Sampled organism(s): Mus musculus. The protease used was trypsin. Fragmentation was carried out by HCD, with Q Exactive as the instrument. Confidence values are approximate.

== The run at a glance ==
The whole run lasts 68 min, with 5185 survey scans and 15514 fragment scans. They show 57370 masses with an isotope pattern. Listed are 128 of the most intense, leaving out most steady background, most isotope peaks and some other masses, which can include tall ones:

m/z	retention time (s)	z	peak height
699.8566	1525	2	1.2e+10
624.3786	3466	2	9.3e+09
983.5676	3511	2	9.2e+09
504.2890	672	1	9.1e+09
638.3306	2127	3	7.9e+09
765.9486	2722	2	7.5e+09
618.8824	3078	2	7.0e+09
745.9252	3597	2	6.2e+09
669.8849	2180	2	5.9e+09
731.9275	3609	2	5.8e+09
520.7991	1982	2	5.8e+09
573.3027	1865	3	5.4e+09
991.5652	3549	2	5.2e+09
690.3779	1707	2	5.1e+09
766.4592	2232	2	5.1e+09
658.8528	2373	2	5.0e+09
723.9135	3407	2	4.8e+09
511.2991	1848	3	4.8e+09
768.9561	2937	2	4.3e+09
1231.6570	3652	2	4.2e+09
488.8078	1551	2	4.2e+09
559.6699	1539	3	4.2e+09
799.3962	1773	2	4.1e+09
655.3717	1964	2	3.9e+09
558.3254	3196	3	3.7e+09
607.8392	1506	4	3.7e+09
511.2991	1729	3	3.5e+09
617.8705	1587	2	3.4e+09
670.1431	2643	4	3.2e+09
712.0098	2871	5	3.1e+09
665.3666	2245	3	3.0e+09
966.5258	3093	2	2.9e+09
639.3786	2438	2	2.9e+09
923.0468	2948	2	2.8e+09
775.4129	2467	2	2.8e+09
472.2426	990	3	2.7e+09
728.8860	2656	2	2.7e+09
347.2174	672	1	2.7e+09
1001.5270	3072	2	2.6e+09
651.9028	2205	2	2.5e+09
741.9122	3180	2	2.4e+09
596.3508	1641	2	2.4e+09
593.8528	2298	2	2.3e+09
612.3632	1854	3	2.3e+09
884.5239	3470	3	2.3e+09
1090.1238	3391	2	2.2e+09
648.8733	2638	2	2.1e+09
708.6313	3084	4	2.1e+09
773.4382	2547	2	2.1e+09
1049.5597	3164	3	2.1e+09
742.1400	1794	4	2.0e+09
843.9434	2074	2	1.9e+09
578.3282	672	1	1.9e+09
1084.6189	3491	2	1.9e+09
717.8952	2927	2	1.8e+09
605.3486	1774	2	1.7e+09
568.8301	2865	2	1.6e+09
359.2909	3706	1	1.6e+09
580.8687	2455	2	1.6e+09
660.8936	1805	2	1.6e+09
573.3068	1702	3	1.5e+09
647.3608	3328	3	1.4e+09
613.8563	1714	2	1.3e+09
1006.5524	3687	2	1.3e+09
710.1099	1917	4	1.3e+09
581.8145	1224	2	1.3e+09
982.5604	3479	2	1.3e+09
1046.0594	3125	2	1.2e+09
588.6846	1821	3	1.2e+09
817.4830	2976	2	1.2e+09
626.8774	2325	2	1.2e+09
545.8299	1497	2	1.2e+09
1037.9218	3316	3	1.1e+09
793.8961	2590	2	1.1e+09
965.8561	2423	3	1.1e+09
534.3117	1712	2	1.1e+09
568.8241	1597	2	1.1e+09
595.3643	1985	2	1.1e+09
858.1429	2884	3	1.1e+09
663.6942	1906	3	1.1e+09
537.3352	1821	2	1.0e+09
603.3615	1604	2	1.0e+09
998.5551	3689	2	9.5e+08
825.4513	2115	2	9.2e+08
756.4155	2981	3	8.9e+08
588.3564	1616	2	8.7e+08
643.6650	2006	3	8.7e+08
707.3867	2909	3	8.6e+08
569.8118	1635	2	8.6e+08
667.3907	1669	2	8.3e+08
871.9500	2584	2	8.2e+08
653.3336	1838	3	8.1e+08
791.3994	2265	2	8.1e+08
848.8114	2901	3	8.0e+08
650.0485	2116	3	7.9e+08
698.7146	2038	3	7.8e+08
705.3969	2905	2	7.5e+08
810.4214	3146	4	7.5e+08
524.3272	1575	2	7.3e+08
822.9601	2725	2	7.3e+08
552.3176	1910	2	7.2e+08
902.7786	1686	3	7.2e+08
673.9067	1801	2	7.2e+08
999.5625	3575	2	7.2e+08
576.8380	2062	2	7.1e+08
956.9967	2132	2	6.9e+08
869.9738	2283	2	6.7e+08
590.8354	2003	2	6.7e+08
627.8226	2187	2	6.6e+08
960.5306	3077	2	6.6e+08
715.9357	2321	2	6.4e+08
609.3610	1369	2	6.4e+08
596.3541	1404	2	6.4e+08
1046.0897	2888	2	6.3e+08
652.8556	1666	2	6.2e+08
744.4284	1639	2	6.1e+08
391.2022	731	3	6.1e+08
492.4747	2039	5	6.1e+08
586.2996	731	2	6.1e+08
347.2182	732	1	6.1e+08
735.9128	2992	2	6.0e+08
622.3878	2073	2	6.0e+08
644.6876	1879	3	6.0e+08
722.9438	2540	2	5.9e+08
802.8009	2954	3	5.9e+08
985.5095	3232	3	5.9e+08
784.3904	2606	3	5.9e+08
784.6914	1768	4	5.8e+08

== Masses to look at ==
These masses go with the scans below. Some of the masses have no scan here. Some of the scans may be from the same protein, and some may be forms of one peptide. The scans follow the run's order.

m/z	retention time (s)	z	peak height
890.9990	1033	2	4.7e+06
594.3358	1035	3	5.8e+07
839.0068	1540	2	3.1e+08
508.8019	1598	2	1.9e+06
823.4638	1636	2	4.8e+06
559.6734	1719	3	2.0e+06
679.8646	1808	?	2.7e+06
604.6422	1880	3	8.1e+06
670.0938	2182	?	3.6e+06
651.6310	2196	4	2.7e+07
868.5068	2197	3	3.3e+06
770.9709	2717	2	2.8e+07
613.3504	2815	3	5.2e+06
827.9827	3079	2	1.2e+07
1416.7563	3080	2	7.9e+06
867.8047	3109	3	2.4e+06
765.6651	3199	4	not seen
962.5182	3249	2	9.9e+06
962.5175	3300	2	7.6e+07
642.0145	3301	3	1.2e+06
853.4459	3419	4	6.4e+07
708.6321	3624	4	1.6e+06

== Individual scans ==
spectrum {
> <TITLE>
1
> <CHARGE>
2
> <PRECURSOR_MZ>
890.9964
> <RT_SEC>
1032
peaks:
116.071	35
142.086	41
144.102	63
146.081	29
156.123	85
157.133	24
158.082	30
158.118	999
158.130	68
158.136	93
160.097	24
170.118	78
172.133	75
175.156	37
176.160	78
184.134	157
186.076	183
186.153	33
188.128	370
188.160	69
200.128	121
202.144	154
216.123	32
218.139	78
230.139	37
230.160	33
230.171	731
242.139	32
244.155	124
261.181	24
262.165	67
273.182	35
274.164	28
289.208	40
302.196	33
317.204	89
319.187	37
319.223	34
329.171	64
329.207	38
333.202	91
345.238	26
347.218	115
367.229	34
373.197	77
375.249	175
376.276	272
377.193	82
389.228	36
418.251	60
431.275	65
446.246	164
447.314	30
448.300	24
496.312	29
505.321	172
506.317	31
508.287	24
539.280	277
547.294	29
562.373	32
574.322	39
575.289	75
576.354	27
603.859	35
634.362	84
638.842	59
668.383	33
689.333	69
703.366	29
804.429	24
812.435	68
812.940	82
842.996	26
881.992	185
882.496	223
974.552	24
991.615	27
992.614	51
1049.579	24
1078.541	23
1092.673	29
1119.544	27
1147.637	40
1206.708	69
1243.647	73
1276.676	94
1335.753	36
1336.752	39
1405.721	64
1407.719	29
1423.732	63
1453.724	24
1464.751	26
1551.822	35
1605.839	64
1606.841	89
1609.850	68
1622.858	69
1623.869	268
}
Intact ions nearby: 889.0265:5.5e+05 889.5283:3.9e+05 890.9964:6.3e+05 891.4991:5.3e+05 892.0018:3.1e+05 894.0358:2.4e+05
Leading candidate: (+229.16)-SEENTK(+229.16)EEK(+229.16)
Probability correct: 0.99
Protein: Hsc70-interacting protein (St13, Q99L47)
Fragment matches: 230.171 (cleaved tag), 289.208 (a1), 317.204 (b1), 376.276 (y1), 418.251 (a2), 446.246 (b2), 496.312 (y4 2+), 505.321 (y2), 547.294 (a3), 574.322 (b6 2+), 575.289 (b3), 603.859 (y6 2+), 634.362 (y3), 638.842 (b7 2+), 668.383 (y7 2+), 689.333 (b4), 703.366 (b8 2+), 881.992 (prec-H2O 2+), 882.496 (prec-NH3 2+), 991.615 (y4), 1092.673 (y5), 1147.637 (b6), 1206.708 (y6), 1276.676 (b7), 1335.753 (y7), 1336.752 (y7 M+1), 1405.721 (b8)

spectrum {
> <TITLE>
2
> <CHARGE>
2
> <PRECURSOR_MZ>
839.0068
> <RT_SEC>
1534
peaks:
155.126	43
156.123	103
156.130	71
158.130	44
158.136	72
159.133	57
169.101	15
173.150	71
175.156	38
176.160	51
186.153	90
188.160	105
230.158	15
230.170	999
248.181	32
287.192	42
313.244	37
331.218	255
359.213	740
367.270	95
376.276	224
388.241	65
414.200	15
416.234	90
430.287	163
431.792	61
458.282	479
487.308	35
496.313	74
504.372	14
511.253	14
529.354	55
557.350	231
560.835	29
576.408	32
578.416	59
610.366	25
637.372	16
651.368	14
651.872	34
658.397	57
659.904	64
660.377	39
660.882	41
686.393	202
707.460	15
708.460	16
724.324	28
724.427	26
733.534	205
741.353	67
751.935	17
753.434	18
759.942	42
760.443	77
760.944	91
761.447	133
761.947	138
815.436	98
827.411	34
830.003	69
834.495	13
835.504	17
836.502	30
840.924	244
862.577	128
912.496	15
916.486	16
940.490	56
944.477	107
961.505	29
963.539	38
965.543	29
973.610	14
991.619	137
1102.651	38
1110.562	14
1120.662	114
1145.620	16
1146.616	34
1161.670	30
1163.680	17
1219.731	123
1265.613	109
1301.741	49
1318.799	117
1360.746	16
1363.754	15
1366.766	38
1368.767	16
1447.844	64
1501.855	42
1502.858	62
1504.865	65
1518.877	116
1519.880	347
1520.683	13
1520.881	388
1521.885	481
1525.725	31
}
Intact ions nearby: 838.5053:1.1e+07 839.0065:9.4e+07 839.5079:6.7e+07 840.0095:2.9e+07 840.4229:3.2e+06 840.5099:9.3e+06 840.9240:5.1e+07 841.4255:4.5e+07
Leading candidate: (+229.16)-EVVEEEK(+229.16)K(+229.16)
Probability correct: 0.99
Protein: Myosin-binding protein C, fast-type (Mybpc2, Q5XKE0)
Fragment matches: 230.170 (cleaved tag), 331.218 (a1), 359.213 (b1), 376.276 (y1), 430.287 (a2), 458.282 (b2), 487.308 (y4-H2O 2+), 496.313 (y4 2+), 529.354 (a3), 557.350 (b3), 560.835 (y5 2+), 610.366 (y6 2+), 651.368 (b7 2+), 658.397 (a4), 659.904 (y7 2+), 686.393 (b4), 733.534 (y2), 815.436 (b5), 830.003 (prec-H2O 2+), 862.577 (y3), 916.486 (a6), 944.477 (b6), 973.610 (y4-H2O), 991.619 (y4), 1102.651 (y5-H2O), 1120.662 (y5), 1219.731 (y6), 1301.741 (b7), 1318.799 (y7)

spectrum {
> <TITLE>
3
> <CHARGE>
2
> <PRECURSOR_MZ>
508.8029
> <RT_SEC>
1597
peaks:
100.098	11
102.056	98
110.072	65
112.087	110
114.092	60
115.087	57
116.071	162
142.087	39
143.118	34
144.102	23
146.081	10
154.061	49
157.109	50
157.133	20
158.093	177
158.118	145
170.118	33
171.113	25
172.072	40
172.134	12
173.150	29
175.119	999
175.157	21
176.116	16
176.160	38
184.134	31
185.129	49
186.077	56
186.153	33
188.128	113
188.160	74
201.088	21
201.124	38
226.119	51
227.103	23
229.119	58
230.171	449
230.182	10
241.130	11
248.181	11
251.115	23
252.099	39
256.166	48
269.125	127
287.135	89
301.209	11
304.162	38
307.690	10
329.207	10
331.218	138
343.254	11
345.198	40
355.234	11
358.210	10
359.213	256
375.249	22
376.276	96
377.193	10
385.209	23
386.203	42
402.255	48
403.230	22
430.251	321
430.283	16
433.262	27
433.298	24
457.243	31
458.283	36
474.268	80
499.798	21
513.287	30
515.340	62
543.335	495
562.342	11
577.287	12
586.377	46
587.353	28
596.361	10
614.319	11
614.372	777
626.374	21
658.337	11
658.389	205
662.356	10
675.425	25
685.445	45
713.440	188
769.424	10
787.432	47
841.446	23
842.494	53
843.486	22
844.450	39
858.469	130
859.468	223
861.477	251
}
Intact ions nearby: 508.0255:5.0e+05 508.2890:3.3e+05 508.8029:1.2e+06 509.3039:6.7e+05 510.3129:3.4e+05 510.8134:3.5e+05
Leading candidate: (+229.16)-EALAVER
Probability correct: 0.99
Protein: Lon protease homolog, mitochondrial (Lonp1, Q8CGK3)
Fragment matches: 102.056 (E immonium), 112.087 (R-NH3 immonium), 143.118 (int AV-CO), 157.109 (y1-H2O), 157.133 (int AL-CO), 158.093 (y1-NH3), 171.113 (int AV), 175.119 (y1), 185.129 (int AL), 201.124 (int VE-CO), 229.119 (int VE), 230.171 (cleaved tag), 256.166 (int ALA), 287.135 (y2-NH3), 304.162 (y2), 331.218 (a1), 355.234 (int ALAV), 359.213 (b1), 386.203 (y3-NH3), 402.255 (a2), 403.230 (y3), 430.251 (b2), 457.243 (y4-NH3), 474.268 (y4), 499.798 (prec-H2O 2+), 515.340 (a3), 543.335 (b3), 586.377 (a4), 587.353 (y5), 596.361 (b4-H2O), 614.372 (b4), 658.389 (y6), 685.445 (a5), 713.440 (b5)

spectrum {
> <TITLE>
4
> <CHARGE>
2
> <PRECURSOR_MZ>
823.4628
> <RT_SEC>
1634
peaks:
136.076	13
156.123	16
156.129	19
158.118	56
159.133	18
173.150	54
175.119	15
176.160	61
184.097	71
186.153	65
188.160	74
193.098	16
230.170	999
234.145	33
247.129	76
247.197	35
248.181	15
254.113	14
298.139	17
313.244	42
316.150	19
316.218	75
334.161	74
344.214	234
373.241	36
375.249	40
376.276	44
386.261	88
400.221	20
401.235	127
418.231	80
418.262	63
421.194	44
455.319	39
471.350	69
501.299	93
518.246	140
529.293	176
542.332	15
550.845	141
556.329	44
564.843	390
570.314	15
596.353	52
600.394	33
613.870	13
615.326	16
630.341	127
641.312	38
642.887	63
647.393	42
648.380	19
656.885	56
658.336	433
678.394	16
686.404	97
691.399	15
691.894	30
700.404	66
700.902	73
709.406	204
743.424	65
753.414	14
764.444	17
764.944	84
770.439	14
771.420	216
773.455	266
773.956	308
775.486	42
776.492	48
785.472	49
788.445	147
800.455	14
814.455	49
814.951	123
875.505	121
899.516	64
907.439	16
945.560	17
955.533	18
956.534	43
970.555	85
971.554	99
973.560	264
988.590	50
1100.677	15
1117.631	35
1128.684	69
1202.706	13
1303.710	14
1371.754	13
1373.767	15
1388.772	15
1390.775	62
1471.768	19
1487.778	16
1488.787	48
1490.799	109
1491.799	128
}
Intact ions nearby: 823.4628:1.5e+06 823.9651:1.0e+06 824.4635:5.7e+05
Leading candidate: (+229.16)-NGQEIK(+100.02)PSSK(+229.16)
Probability correct: 0.85
Protein: Myosin-binding protein C, fast-type (Mybpc2, Q5XKE0)
Fragment matches: 230.170 (cleaved tag), 316.218 (a1), 344.214 (b1), 373.241 (a2), 376.276 (y1), 401.235 (b2), 501.299 (a3), 529.293 (b3), 630.341 (a4), 641.312 (b4-NH3), 647.393 (y4), 658.336 (b4), 743.424 (a5), 753.414 (b5-H2O), 771.420 (b5), 814.455 (prec-H2O 2+), 814.951 (prec-NH3 2+), 875.505 (y5), 971.554 (y6-NH3), 988.590 (y6), 1117.631 (y7)

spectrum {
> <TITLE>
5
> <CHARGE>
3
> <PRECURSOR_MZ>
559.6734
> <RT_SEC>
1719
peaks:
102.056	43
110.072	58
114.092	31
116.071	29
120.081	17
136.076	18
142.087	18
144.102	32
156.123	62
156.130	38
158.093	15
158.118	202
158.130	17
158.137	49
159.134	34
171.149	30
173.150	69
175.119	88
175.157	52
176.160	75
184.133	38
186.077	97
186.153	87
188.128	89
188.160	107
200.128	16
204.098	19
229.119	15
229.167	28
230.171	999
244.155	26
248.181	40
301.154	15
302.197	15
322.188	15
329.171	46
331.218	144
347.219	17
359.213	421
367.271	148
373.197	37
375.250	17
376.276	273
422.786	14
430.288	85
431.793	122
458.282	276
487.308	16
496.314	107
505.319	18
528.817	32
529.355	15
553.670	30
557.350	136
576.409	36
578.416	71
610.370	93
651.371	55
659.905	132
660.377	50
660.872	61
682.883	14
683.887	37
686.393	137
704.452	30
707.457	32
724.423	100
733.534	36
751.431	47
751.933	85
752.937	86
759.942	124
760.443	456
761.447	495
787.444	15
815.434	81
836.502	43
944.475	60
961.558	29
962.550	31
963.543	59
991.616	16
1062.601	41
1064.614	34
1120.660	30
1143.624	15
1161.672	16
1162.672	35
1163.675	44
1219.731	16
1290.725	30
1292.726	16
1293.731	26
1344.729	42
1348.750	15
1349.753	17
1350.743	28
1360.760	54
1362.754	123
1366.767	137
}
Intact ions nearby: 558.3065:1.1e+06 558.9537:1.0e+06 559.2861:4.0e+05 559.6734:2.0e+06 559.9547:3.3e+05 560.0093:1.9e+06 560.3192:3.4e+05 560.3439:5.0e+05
Same neutral mass as scan 2, in a different charge state, but 3 min later. Recurring here: scan 2's y1, y2, y4, y4 2+, y5, y6, y6 2+ and y7 2+.
Leading candidate: (+229.16)-EVVEEEK(+229.16)K(+229.16)
Probability correct: 0.99
Protein: Myosin-binding protein C, fast-type (Mybpc2, Q5XKE0)
Fragment matches: 102.056 (E immonium), 230.171 (cleaved tag), 331.218 (a1), 359.213 (b1), 367.271 (y2 2+), 376.276 (y1), 422.786 (y3-H2O 2+), 430.288 (a2), 431.793 (y3 2+), 458.282 (b2), 487.308 (y4-H2O 2+), 496.314 (y4 2+), 529.355 (a3), 553.670 (prec-H2O 3+), 557.350 (b3), 610.370 (y6 2+), 651.371 (b7 2+), 659.905 (y7 2+), 686.393 (b4), 733.534 (y2), 787.444 (a5), 815.434 (b5), 944.475 (b6), 991.616 (y4), 1120.660 (y5), 1219.731 (y6)

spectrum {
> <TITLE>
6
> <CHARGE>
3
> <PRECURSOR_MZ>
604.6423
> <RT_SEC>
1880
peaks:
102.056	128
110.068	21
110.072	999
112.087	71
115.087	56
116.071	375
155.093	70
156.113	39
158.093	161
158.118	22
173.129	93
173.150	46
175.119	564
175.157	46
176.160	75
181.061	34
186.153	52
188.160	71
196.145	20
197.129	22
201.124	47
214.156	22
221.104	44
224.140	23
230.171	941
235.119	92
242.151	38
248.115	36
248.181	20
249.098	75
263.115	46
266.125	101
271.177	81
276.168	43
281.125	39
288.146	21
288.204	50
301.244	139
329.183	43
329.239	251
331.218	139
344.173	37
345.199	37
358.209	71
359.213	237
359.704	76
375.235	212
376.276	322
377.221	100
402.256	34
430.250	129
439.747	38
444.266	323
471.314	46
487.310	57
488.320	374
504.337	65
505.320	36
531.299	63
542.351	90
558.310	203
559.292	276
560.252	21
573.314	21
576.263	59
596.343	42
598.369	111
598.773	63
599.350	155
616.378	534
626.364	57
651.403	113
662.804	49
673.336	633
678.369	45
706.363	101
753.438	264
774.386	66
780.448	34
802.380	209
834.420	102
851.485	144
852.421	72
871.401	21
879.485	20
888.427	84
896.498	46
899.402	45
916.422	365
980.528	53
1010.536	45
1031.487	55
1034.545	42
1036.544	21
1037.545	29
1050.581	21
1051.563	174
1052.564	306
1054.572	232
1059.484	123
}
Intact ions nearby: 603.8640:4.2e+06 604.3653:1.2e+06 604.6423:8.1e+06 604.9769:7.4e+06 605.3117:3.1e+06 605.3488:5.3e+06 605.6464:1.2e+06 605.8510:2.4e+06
Leading candidate: (+229.16)-VDNDENE(+14.02)HQLSLR
Probability correct: 0.90
Protein: Nucleophosmin (Npm1, Q61937)
Fragment matches: 102.056 (E immonium), 110.072 (H immonium), 112.087 (R-NH3 immonium), 158.093 (y1-NH3), 173.129 (int LS-CO), 175.119 (y1), 201.124 (int LS), 214.156 (int QL-CO), 230.171 (cleaved tag), 242.151 (int QL), 263.115 (int E(+14.02)H-H2O), 266.125 (int HQ), 271.177 (y2-NH3), 281.125 (int E(+14.02)H), 288.204 (y2), 301.244 (a1), 329.183 (int QLS), 329.239 (b1), 358.209 (y3-NH3), 375.235 (y3), 377.221 (y6 2+), 439.747 (y7-H2O 2+), 444.266 (b2), 488.320 (y4), 558.310 (b3), 598.369 (y5-H2O), 598.773 (b8 2+), 599.350 (y5-NH3), 616.378 (y5), 662.804 (b9 2+), 673.336 (b4), 753.438 (y6), 774.386 (a5), 802.380 (b5), 888.427 (a6), 896.498 (y7), 899.402 (b6-NH3), 916.422 (b6), 1010.536 (y8), 1031.487 (a7), 1059.484 (b7)

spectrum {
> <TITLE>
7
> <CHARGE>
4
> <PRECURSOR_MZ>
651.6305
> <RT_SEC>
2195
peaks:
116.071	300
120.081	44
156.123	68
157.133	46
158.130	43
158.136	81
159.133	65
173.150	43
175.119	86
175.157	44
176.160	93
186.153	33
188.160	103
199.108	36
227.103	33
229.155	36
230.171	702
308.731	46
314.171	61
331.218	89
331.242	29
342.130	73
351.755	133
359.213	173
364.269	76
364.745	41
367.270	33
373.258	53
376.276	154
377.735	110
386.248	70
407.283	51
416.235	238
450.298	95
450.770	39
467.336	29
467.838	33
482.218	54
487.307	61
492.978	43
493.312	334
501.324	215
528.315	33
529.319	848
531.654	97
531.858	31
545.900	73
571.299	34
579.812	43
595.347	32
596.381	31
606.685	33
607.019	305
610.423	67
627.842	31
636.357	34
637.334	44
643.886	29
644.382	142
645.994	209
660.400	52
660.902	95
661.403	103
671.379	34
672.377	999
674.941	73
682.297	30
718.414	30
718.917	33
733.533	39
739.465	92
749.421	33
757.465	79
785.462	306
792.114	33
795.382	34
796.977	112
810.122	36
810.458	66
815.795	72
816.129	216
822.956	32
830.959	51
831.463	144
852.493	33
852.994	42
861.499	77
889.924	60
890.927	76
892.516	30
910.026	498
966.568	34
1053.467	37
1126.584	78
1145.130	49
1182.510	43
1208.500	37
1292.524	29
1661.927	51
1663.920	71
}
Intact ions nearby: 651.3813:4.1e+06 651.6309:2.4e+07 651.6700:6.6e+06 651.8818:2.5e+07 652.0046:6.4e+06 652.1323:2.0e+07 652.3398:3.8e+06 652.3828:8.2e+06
Leading candidate: (+229.16)-EGLE(+14.02)LPEDEEEK(+229.16)K(+229.16)K(+229.16)
Probability correct: 0.90
Protein: Heat shock protein HSP 90-beta (Hsp90ab1, P11499) (or a close relative)
Fragment matches: 199.108 (int PE-CO), 227.103 (int PE), 230.171 (cleaved tag), 314.171 (int GLE(+14.02)), 331.218 (a1), 342.130 (int PED), 359.213 (b1), 364.269 (y3 3+), 367.270 (y2 2+), 376.276 (y1), 407.283 (y4 3+), 416.235 (b2), 450.298 (y5 3+), 487.307 (int EK(+229.16)), 493.312 (y6 3+), 501.324 (a3), 529.319 (b3), 531.654 (y7 3+), 545.900 (y3 2+), 607.019 (y9 3+), 610.423 (y4 2+), 644.382 (a4), 672.377 (b4), 674.941 (y5 2+), 733.533 (y2), 739.465 (y6 2+), 757.465 (a5), 785.462 (b5), 796.977 (y7 2+), 852.493 (y8-H2O 2+), 852.994 (y8-H2O 2+ M+1), 861.499 (y8 2+), 910.026 (y9 2+), 966.568 (y10 2+), 1126.584 (b8)

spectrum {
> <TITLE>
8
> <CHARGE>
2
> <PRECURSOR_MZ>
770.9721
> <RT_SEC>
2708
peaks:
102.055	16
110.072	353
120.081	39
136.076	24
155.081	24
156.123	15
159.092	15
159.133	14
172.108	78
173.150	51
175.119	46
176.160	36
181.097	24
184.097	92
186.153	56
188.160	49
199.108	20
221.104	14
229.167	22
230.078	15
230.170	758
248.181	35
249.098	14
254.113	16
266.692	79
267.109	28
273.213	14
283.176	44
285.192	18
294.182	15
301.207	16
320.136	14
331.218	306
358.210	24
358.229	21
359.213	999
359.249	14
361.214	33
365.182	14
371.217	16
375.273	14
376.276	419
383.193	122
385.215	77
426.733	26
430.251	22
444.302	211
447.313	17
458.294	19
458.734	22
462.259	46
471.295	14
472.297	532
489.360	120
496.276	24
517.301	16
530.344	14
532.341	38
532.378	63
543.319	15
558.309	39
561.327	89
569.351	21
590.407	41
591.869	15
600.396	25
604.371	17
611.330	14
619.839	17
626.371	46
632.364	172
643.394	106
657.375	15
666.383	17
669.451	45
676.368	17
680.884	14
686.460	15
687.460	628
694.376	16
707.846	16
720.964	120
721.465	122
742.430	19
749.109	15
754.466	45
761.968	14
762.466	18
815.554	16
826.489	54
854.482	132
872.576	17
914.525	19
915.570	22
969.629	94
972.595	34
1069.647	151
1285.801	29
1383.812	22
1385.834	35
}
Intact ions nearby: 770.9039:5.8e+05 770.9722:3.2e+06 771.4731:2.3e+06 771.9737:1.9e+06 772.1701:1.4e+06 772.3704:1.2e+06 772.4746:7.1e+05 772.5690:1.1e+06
Leading candidate: (+229.16)-ELPGK(+100.02)PTIK(+229.16)
Probability correct: 0.90
Protein: Myosin-binding protein C, fast-type (Mybpc2, Q5XKE0)
Fragment matches: 102.055 (E immonium), 155.081 (int PG), 181.097 (int PT-H2O), 199.108 (int PT), 230.170 (cleaved tag), 331.218 (a1), 359.213 (b1), 359.249 (y1-NH3), 376.276 (y1), 383.193 (int PGK(+100.02)), 444.302 (a2), 458.294 (y5 2+), 472.297 (b2), 489.360 (y2), 496.276 (int LPGK(+100.02)), 569.351 (b3), 590.407 (y3), 591.869 (y8 2+), 626.371 (b4), 669.451 (y4-H2O), 687.460 (y4), 694.376 (int PGK(+100.02)PTI), 761.968 (prec-H2O 2+), 762.466 (prec-H2O 2+ M+1), 826.489 (a5), 854.482 (b5), 915.570 (y5), 972.595 (y6), 1069.647 (y7)

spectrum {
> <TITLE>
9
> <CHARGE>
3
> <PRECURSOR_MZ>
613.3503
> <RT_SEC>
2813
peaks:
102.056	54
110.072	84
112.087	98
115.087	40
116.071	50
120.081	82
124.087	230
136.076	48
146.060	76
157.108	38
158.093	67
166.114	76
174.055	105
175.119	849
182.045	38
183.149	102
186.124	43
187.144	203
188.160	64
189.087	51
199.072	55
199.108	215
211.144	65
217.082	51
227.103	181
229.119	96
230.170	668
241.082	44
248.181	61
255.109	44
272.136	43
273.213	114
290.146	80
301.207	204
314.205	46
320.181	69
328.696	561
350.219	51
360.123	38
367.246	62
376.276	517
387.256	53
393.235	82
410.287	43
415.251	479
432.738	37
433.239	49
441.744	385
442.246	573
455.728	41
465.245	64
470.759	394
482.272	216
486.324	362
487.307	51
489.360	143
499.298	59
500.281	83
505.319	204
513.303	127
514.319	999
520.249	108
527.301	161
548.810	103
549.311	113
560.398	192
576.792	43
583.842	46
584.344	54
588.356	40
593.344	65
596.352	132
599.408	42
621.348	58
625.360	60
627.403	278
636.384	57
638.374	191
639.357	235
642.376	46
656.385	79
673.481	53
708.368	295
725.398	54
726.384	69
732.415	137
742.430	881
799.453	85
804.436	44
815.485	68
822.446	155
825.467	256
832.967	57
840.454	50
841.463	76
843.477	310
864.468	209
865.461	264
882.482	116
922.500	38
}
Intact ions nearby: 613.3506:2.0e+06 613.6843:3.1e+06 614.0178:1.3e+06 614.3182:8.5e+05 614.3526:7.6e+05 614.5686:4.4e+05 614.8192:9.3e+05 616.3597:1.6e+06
Leading candidate: (+229.16)-ANVIDTIPEPLRDR
Probability correct: 0.99
Protein: Lon protease homolog, mitochondrial (Lonp1, Q8CGK3)
Fragment matches: 102.056 (E immonium), 112.087 (R-NH3 immonium), 157.108 (y1-H2O), 158.093 (y1-NH3), 175.119 (y1), 183.149 (int IP-CO), 189.087 (int DT-CO), 199.072 (int DT-H2O), 199.108 (int PE-CO), 211.144 (int IP), 217.082 (int DT), 227.103 (int PE), 229.119 (int ID), 230.170 (cleaved tag), 272.136 (y2-H2O), 273.213 (a1), 290.146 (y2), 301.207 (b1), 320.181 (y5-NH3 2+), 328.696 (y5 2+), 367.246 (int PLR), 387.256 (a2), 415.251 (b2), 432.738 (y7-H2O 2+), 441.744 (y7 2+), 442.246 (y11 3+), 482.272 (int PLRD), 486.324 (a3), 514.319 (b3), 548.810 (y9 2+), 549.311 (y9 2+ M+1), 593.344 (int PEPLR), 599.408 (a4), 627.403 (b4), 638.374 (y5-H2O), 639.357 (y5-NH3), 656.385 (y5), 708.368 (int PEPLRD), 725.398 (b5-NH3), 742.430 (b5), 815.485 (a6), 825.467 (b6-H2O), 843.477 (b6), 864.468 (y7-H2O), 865.461 (y7-NH3), 882.482 (y7)

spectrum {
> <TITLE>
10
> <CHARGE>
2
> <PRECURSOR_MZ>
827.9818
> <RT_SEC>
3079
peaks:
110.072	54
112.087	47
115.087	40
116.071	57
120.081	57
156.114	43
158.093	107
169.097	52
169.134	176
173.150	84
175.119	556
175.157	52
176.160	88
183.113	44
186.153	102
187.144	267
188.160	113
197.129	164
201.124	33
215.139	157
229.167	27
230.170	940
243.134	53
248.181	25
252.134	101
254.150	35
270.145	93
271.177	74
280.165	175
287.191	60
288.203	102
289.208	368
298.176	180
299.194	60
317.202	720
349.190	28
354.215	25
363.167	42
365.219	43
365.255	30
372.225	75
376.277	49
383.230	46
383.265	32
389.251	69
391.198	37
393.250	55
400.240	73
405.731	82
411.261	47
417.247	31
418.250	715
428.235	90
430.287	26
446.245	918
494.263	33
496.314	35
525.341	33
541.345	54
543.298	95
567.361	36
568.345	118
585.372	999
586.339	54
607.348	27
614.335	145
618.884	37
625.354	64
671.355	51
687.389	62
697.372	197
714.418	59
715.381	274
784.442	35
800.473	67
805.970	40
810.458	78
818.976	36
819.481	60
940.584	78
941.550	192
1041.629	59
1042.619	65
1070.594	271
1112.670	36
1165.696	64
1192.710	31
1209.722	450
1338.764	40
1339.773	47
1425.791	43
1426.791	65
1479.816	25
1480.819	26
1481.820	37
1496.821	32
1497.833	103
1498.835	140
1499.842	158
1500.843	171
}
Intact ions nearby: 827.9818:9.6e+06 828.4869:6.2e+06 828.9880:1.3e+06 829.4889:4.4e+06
Leading candidate: (+229.16)-SEPATLLQ(+0.98)PVTIR
Probability correct: 0.99
Protein: Myosin-binding protein C, fast-type (Mybpc2, Q5XKE0)
Fragment matches: 112.087 (R-NH3 immonium), 158.093 (y1-NH3), 169.097 (int PA), 169.134 (int PV-CO), 175.119 (y1), 183.113 (int VT-H2O), 187.144 (int TL-CO), 197.129 (int PV), 201.124 (int VT), 215.139 (int TL), 230.170 (cleaved tag), 243.134 (int LQ(+0.98)), 252.134 (int PAT-H2O), 270.145 (int PAT), 271.177 (y2-NH3), 280.165 (int PVT-H2O), 288.203 (y2), 289.208 (a1), 298.176 (int PVT), 317.202 (b1), 372.225 (y3-NH3), 383.230 (int PATL), 389.251 (y3), 411.261 (int PVTI), 418.250 (a2), 428.235 (b2-H2O), 446.245 (b2), 496.314 (int PATLL), 543.298 (b3), 567.361 (y5-H2O), 568.345 (y5-NH3), 585.372 (y5), 586.339 (a4), 614.335 (b4), 625.354 (int PATLLQ(+0.98)), 687.389 (a5), 697.372 (b5-H2O), 714.418 (y6), 715.381 (b5), 810.458 (b6-H2O), 818.976 (prec-H2O 2+), 819.481 (prec-H2O 2+ M+1), 940.584 (y8), 941.550 (b7), 1041.629 (y9), 1070.594 (b8), 1112.670 (y10), 1209.722 (y11), 1338.764 (y12), 1339.773 (y12 M+1)

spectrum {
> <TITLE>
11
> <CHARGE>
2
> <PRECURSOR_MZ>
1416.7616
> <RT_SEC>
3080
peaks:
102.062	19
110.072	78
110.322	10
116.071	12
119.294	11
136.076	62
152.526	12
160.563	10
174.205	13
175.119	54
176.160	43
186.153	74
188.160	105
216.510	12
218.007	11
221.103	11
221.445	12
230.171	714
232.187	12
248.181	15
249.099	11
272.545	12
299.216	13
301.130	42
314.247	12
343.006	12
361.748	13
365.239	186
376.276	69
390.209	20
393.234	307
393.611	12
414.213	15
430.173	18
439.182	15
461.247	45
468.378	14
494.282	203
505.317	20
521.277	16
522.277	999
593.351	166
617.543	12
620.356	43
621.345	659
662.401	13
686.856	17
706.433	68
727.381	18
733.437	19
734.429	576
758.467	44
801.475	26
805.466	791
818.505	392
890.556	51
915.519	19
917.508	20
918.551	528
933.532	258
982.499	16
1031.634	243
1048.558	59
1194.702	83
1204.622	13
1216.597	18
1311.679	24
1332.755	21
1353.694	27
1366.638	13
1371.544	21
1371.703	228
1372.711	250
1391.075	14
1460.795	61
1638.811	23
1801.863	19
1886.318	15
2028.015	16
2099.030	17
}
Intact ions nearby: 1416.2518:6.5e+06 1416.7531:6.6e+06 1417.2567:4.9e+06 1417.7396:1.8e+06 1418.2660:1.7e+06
Leading candidate: (+229.16)-YEVLALLYHEPPEDDK(+229.16)ASQR at M+1
Probability correct: 0.99
Protein: Calsequestrin-1 (Casq1, O09165)
Fragment matches: 110.072 (H immonium), 136.076 (Y immonium), 175.119 (y1), 230.171 (cleaved tag), 301.130 (int YH), 365.239 (a1), 390.209 (y3), 393.234 (b1), 414.213 (int LYH), 430.173 (int YHE), 439.182 (int PPED), 461.247 (y4), 494.282 (a2), 522.277 (b2), 593.351 (a3), 621.345 (b3), 706.433 (a4), 734.429 (b4), 801.475 (y5-NH3), 805.466 (b5), 818.505 (y5), 890.556 (a6), 915.519 (y6-H2O), 918.551 (b6), 933.532 (y6), 1031.634 (b7), 1048.558 (y7), 1194.702 (b8), 1353.694 (y10-H2O), 1371.703 (y10), 1372.711 (y10 M+1), 1460.795 (b10)

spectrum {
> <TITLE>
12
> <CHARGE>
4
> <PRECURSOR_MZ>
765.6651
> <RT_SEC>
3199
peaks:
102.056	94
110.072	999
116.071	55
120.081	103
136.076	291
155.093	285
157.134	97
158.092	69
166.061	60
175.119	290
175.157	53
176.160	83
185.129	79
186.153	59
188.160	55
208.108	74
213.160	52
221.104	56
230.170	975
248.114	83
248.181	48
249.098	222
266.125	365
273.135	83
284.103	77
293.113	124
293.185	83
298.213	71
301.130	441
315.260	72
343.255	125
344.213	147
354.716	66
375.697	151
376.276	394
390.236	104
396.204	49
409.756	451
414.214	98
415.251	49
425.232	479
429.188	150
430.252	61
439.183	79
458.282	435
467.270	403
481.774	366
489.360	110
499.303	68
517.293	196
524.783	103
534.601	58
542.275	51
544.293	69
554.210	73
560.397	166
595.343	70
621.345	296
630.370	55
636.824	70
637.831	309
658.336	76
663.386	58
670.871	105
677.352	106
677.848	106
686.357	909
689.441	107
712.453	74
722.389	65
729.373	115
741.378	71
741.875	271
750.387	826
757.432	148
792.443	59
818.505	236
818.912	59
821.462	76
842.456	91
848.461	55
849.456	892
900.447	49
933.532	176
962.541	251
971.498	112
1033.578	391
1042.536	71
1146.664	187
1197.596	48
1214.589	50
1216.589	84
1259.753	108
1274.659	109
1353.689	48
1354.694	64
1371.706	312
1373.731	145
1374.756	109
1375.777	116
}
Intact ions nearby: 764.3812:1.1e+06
Leading candidate: (+229.16)-K(+100.02)YEVLALLYHEPPEDDK(+229.16)ASQR
Probability correct: 0.90
Protein: Calsequestrin-1 (Casq1, O09165)
Fragment matches: 102.056 (E immonium), 110.072 (H immonium), 136.076 (Y immonium), 157.134 (int LA-CO), 158.092 (y1-NH3), 175.119 (y1), 185.129 (int LA), 213.160 (int VL), 230.170 (cleaved tag), 273.135 (int YH-CO), 293.113 (int YE), 298.213 (int LAL), 301.130 (int YH), 375.697 (b3 2+), 390.236 (int LLY), 409.756 (y5 2+), 414.214 (int LYH), 425.232 (b4 2+), 439.183 (int PPED), 458.282 (b1), 467.270 (y6 2+), 481.774 (b5 2+), 517.293 (b6 2+), 524.783 (y7 2+), 554.210 (int PPEDD), 621.345 (b2), 637.831 (y9 2+), 677.352 (y10-H2O 2+), 677.848 (y10-NH3 2+), 686.357 (y10 2+), 722.389 (a3), 741.875 (y11-H2O 2+), 750.387 (b3), 818.505 (y5), 821.462 (a4), 849.456 (b4), 933.532 (y6), 962.541 (b5), 1033.578 (b6), 1146.664 (b7), 1259.753 (b8), 1274.659 (y9), 1353.689 (y10-H2O), 1354.694 (y10-H2O M+1), 1371.706 (y10)

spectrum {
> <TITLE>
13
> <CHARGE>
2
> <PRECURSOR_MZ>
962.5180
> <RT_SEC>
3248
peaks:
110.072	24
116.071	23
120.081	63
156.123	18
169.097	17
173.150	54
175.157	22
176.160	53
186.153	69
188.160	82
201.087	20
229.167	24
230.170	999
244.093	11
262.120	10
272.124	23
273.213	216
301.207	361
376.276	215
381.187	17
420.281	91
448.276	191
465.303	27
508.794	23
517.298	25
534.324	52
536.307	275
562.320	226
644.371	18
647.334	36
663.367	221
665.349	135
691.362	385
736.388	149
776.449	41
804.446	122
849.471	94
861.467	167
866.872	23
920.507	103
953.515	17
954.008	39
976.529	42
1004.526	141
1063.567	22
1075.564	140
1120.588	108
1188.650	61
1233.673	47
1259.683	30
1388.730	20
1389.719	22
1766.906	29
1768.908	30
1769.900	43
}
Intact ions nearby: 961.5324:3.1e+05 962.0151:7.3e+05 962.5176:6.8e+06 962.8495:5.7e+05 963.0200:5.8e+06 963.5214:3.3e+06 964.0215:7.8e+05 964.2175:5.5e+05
Leading candidate: (+229.16)-AFNELGE(+14.02)ALAEC(+57.02)K(+229.16)
Probability correct: 0.90
Protein: Myosin-binding protein C, fast-type (Mybpc2, Q5XKE0)
Fragment matches: 120.081 (F immonium), 201.087 (int GE(+14.02)), 230.170 (cleaved tag), 244.093 (int NE), 262.120 (int FN), 272.124 (int GE(+14.02)A), 273.213 (a1), 301.207 (b1), 376.276 (y1), 420.281 (a2), 448.276 (b2), 534.324 (a3), 536.307 (y2), 562.320 (b3), 647.334 (y3-H2O), 663.367 (a4), 665.349 (y3), 691.362 (b4), 736.388 (y4), 776.449 (a5), 804.446 (b5), 849.471 (y5), 861.467 (b6), 920.507 (y6), 953.515 (prec-H2O 2+), 954.008 (prec-NH3 2+), 976.529 (a7), 1004.526 (b7), 1063.567 (y7), 1075.564 (b8), 1120.588 (y8), 1188.650 (b9), 1233.673 (y9), 1259.683 (b10), 1388.730 (b11)

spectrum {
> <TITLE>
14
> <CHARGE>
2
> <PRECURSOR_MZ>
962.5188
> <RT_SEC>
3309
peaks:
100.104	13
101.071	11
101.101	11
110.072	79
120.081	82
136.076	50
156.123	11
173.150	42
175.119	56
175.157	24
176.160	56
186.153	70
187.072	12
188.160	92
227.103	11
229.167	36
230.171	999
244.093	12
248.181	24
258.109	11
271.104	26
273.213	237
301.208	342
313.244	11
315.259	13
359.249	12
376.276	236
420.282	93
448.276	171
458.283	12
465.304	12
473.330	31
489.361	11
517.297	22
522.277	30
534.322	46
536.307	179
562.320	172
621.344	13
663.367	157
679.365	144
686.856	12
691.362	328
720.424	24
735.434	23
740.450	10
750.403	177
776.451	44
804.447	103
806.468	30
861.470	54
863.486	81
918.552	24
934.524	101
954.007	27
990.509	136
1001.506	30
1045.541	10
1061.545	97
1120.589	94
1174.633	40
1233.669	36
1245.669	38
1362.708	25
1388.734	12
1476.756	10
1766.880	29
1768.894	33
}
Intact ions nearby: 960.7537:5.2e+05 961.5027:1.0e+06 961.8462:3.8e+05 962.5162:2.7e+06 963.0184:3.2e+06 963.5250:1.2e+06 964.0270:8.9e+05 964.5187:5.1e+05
The same precursor as scan 13. A modification may sit on another residue here, which would move the fragments between the two sites. Recurring here: that scan's b4, b5, b6, b11, y1, y2, y8 and y9.
Leading candidate: (+229.16)-AFNELGEALAE(+14.02)C(+57.02)K(+229.16)
Probability correct: 0.90
Protein: Myosin-binding protein C, fast-type (Mybpc2, Q5XKE0)
Fragment matches: 120.081 (F immonium), 187.072 (int GE), 230.171 (cleaved tag), 244.093 (int NE), 258.109 (int GEA), 273.213 (a1), 301.208 (b1), 359.249 (y1-NH3), 376.276 (y1), 420.282 (a2), 448.276 (b2), 534.322 (a3), 536.307 (y2), 562.320 (b3), 663.367 (a4), 679.365 (y3), 691.362 (b4), 750.403 (y4), 776.451 (a5), 804.447 (b5), 861.470 (b6), 863.486 (y5), 934.524 (y6), 954.007 (prec-NH3 2+), 990.509 (b7), 1061.545 (b8), 1120.589 (y8), 1174.633 (b9), 1233.669 (y9), 1245.669 (b10), 1362.708 (y10), 1388.734 (b11), 1476.756 (y11)

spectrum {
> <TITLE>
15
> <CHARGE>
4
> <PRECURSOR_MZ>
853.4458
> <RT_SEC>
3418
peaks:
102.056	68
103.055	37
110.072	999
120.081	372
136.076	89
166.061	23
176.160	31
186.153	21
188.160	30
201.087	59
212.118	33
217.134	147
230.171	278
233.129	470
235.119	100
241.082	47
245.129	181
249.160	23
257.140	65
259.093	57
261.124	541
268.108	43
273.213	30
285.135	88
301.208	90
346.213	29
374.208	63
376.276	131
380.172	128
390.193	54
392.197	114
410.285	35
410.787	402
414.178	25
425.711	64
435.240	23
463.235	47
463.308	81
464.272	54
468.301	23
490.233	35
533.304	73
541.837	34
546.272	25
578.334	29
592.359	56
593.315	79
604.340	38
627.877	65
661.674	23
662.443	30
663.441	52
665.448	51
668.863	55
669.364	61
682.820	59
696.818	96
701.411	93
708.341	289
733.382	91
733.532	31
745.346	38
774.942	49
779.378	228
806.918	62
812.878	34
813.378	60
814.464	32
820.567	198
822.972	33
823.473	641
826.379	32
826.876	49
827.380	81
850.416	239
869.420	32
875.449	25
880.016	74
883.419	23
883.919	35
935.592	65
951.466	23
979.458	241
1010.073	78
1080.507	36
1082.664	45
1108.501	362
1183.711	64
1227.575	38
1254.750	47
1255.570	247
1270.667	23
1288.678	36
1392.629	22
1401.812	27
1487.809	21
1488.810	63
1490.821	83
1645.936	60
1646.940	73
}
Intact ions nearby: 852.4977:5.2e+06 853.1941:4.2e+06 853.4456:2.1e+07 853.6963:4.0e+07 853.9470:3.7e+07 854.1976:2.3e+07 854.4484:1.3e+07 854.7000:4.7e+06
Leading candidate: (+229.16)-K(+229.16)AYEDAAEEFHPYIPFFATFDSK(+229.16)
Probability correct: 0.75
Close rivals: (+229.16)-AK(+229.16)YEDAAEEFHPYIPFFATFDSK(+229.16), probability 0.10
Protein: Calsequestrin-1 (Casq1, O09165), if the peptide is right
Fragment matches for the first candidate: 102.056 (E immonium), 110.072 (H immonium), 120.081 (F immonium), 136.076 (Y immonium), 230.171 (cleaved tag), 374.208 (int PYI), 376.276 (y1), 392.197 (int PFF), 414.178 (int EFH), 463.235 (int PFFA), 463.308 (y2), 533.304 (b5 2+), 578.334 (y3), 604.340 (b7 2+), 668.863 (b8 2+), 669.364 (b8 2+ M+1), 733.382 (b9 2+), 806.918 (b10 2+), 875.449 (b11 2+), 1270.667 (y9-H2O), 1288.678 (y9)

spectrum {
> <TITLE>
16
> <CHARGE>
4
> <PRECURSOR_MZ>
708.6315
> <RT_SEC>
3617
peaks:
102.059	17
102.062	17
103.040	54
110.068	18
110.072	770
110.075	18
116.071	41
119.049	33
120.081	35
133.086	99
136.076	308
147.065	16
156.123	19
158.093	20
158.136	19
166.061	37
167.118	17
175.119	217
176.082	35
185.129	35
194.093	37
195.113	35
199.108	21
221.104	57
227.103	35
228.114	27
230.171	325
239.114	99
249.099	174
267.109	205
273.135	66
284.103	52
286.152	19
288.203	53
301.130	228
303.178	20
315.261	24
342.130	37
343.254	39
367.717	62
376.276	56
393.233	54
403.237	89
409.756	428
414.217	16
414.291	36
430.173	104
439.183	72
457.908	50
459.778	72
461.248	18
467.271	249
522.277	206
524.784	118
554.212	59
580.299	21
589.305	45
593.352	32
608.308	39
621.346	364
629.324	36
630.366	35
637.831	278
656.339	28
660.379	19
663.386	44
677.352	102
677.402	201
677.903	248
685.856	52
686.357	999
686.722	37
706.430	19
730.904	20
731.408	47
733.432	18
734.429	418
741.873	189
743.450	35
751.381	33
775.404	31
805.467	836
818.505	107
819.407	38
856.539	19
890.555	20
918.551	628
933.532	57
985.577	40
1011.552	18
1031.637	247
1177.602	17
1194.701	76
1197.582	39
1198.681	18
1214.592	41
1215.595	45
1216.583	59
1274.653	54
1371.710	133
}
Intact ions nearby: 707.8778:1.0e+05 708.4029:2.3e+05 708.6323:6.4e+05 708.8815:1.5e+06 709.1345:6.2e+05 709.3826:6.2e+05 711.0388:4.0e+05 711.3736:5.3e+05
Relative to scan 12, this peptide measures about 228.13 Da lighter. Shared peaks include scan 12's y5 2+, y6, y6 2+, y7 2+, y9, y9 2+, y10 and y10 2+. Shifted by that mass: that scan's b8 to 1031.637 (b7 here).
Leading candidate: (+229.16)-YEVLALLYHEPPEDDK(+229.16)ASQR
Probability correct: 0.99
Protein: Calsequestrin-1 (Casq1, O09165)
Fragment matches: 110.072 (H immonium), 136.076 (Y immonium), 158.093 (y1-NH3), 167.118 (int PP-CO), 175.119 (y1), 185.129 (int LA), 195.113 (int PP), 199.108 (int EP-CO), 227.103 (int EP), 230.171 (cleaved tag), 239.114 (int HE-CO), 249.099 (int HE-H2O), 267.109 (int HE), 273.135 (int YH-CO), 286.152 (y2-NH3), 301.130 (int YH), 303.178 (y2), 342.130 (int PED), 393.233 (b1), 409.756 (y5 2+), 414.217 (int LYH), 430.173 (int YHE), 439.183 (int PPED), 457.908 (y10 3+), 461.248 (y4), 467.271 (y6 2+), 522.277 (b2), 524.784 (y7 2+), 554.212 (int PPEDD), 580.299 (y8-H2O 2+), 589.305 (y8 2+), 593.352 (a3), 621.346 (b3), 629.324 (y9-NH3 2+), 637.831 (y9 2+), 677.352 (y10-H2O 2+), 686.357 (y10 2+), 706.430 (a4), 730.904 (b10 2+), 734.429 (b4), 741.873 (y11-H2O 2+), 805.467 (b5), 818.505 (y5), 819.407 (y12 2+), 890.555 (a6), 918.551 (b6), 933.532 (y6), 1031.637 (b7), 1177.602 (y8), 1194.701 (b8), 1274.653 (y9), 1371.710 (y10)

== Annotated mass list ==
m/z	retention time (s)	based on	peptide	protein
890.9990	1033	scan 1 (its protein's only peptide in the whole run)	(+229.16)-SEENTK(+229.16)EEK(+229.16)	St13 (rests on one peptide)
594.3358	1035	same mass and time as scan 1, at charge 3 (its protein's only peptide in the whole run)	(+229.16)-SEENTK(+229.16)EEK(+229.16)	St13 (rests on one peptide)
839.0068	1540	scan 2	(+229.16)-EVVEEEK(+229.16)K(+229.16)	Mybpc2
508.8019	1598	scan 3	(+229.16)-EALAVER	Lonp1
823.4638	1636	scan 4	(+229.16)-NGQEIK(+100.02)PSSK(+229.16)	Mybpc2
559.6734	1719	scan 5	(+229.16)-EVVEEEK(+229.16)K(+229.16)	Mybpc2
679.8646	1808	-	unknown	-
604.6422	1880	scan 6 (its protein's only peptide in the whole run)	(+229.16)-VDNDENE(+14.02)HQLSLR	Npm1 (rests on one peptide)
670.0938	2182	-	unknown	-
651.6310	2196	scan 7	(+229.16)-EGLE(+14.02)LPEDEEEK(+229.16)K(+229.16)K(+229.16)	Hsp90ab1 (or a close relative)
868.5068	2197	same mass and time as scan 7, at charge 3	(+229.16)-EGLE(+14.02)LPEDEEEK(+229.16)K(+229.16)K(+229.16)	Hsp90ab1 (or a close relative)
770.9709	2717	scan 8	(+229.16)-ELPGK(+100.02)PTIK(+229.16)	Mybpc2
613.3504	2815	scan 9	(+229.16)-ANVIDTIPEPLRDR	Lonp1
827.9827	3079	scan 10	(+229.16)-SEPATLLQ(+0.98)PVTIR	Mybpc2
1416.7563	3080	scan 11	(+229.16)-YEVLALLYHEPPEDDK(+229.16)ASQR at M+1	Casq1
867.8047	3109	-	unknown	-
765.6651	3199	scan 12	(+229.16)-K(+100.02)YEVLALLYHEPPEDDK(+229.16)ASQR	Casq1
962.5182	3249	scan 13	(+229.16)-AFNELGE(+14.02)ALAEC(+57.02)K(+229.16)	Mybpc2
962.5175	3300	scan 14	(+229.16)-AFNELGEALAE(+14.02)C(+57.02)K(+229.16)	Mybpc2
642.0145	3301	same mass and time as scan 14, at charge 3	(+229.16)-AFNELGEALAE(+14.02)C(+57.02)K(+229.16)	Mybpc2
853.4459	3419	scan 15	(+229.16)-K(+229.16)AYEDAAEEFHPYIPFFATFDSK(+229.16) (uncertain)	Casq1, if the peptide is right
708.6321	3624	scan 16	(+229.16)-YEVLALLYHEPPEDDK(+229.16)ASQR	Casq1

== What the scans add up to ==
- Scans 2, 4, 5, 8, 10, 13 and 14: 5 peptides of Myosin-binding protein C, fast-type (Mybpc2, Q5XKE0). These scans cover residues 75-83, 188-195, 287-296, 815-827 and 1117-1129 of its 1136 residues.
- Scans 3 and 9: 2 peptides of Lon protease homolog, mitochondrial (Lonp1, Q8CGK3). These scans cover residues 628-641 and 943-949 of its 949 residues.
- Scans 11, 12 and 16: 2 peptides of Calsequestrin-1 (Casq1, O09165). These scans cover residues 63-83 of its 405 residues. Scan 15 may belong here too.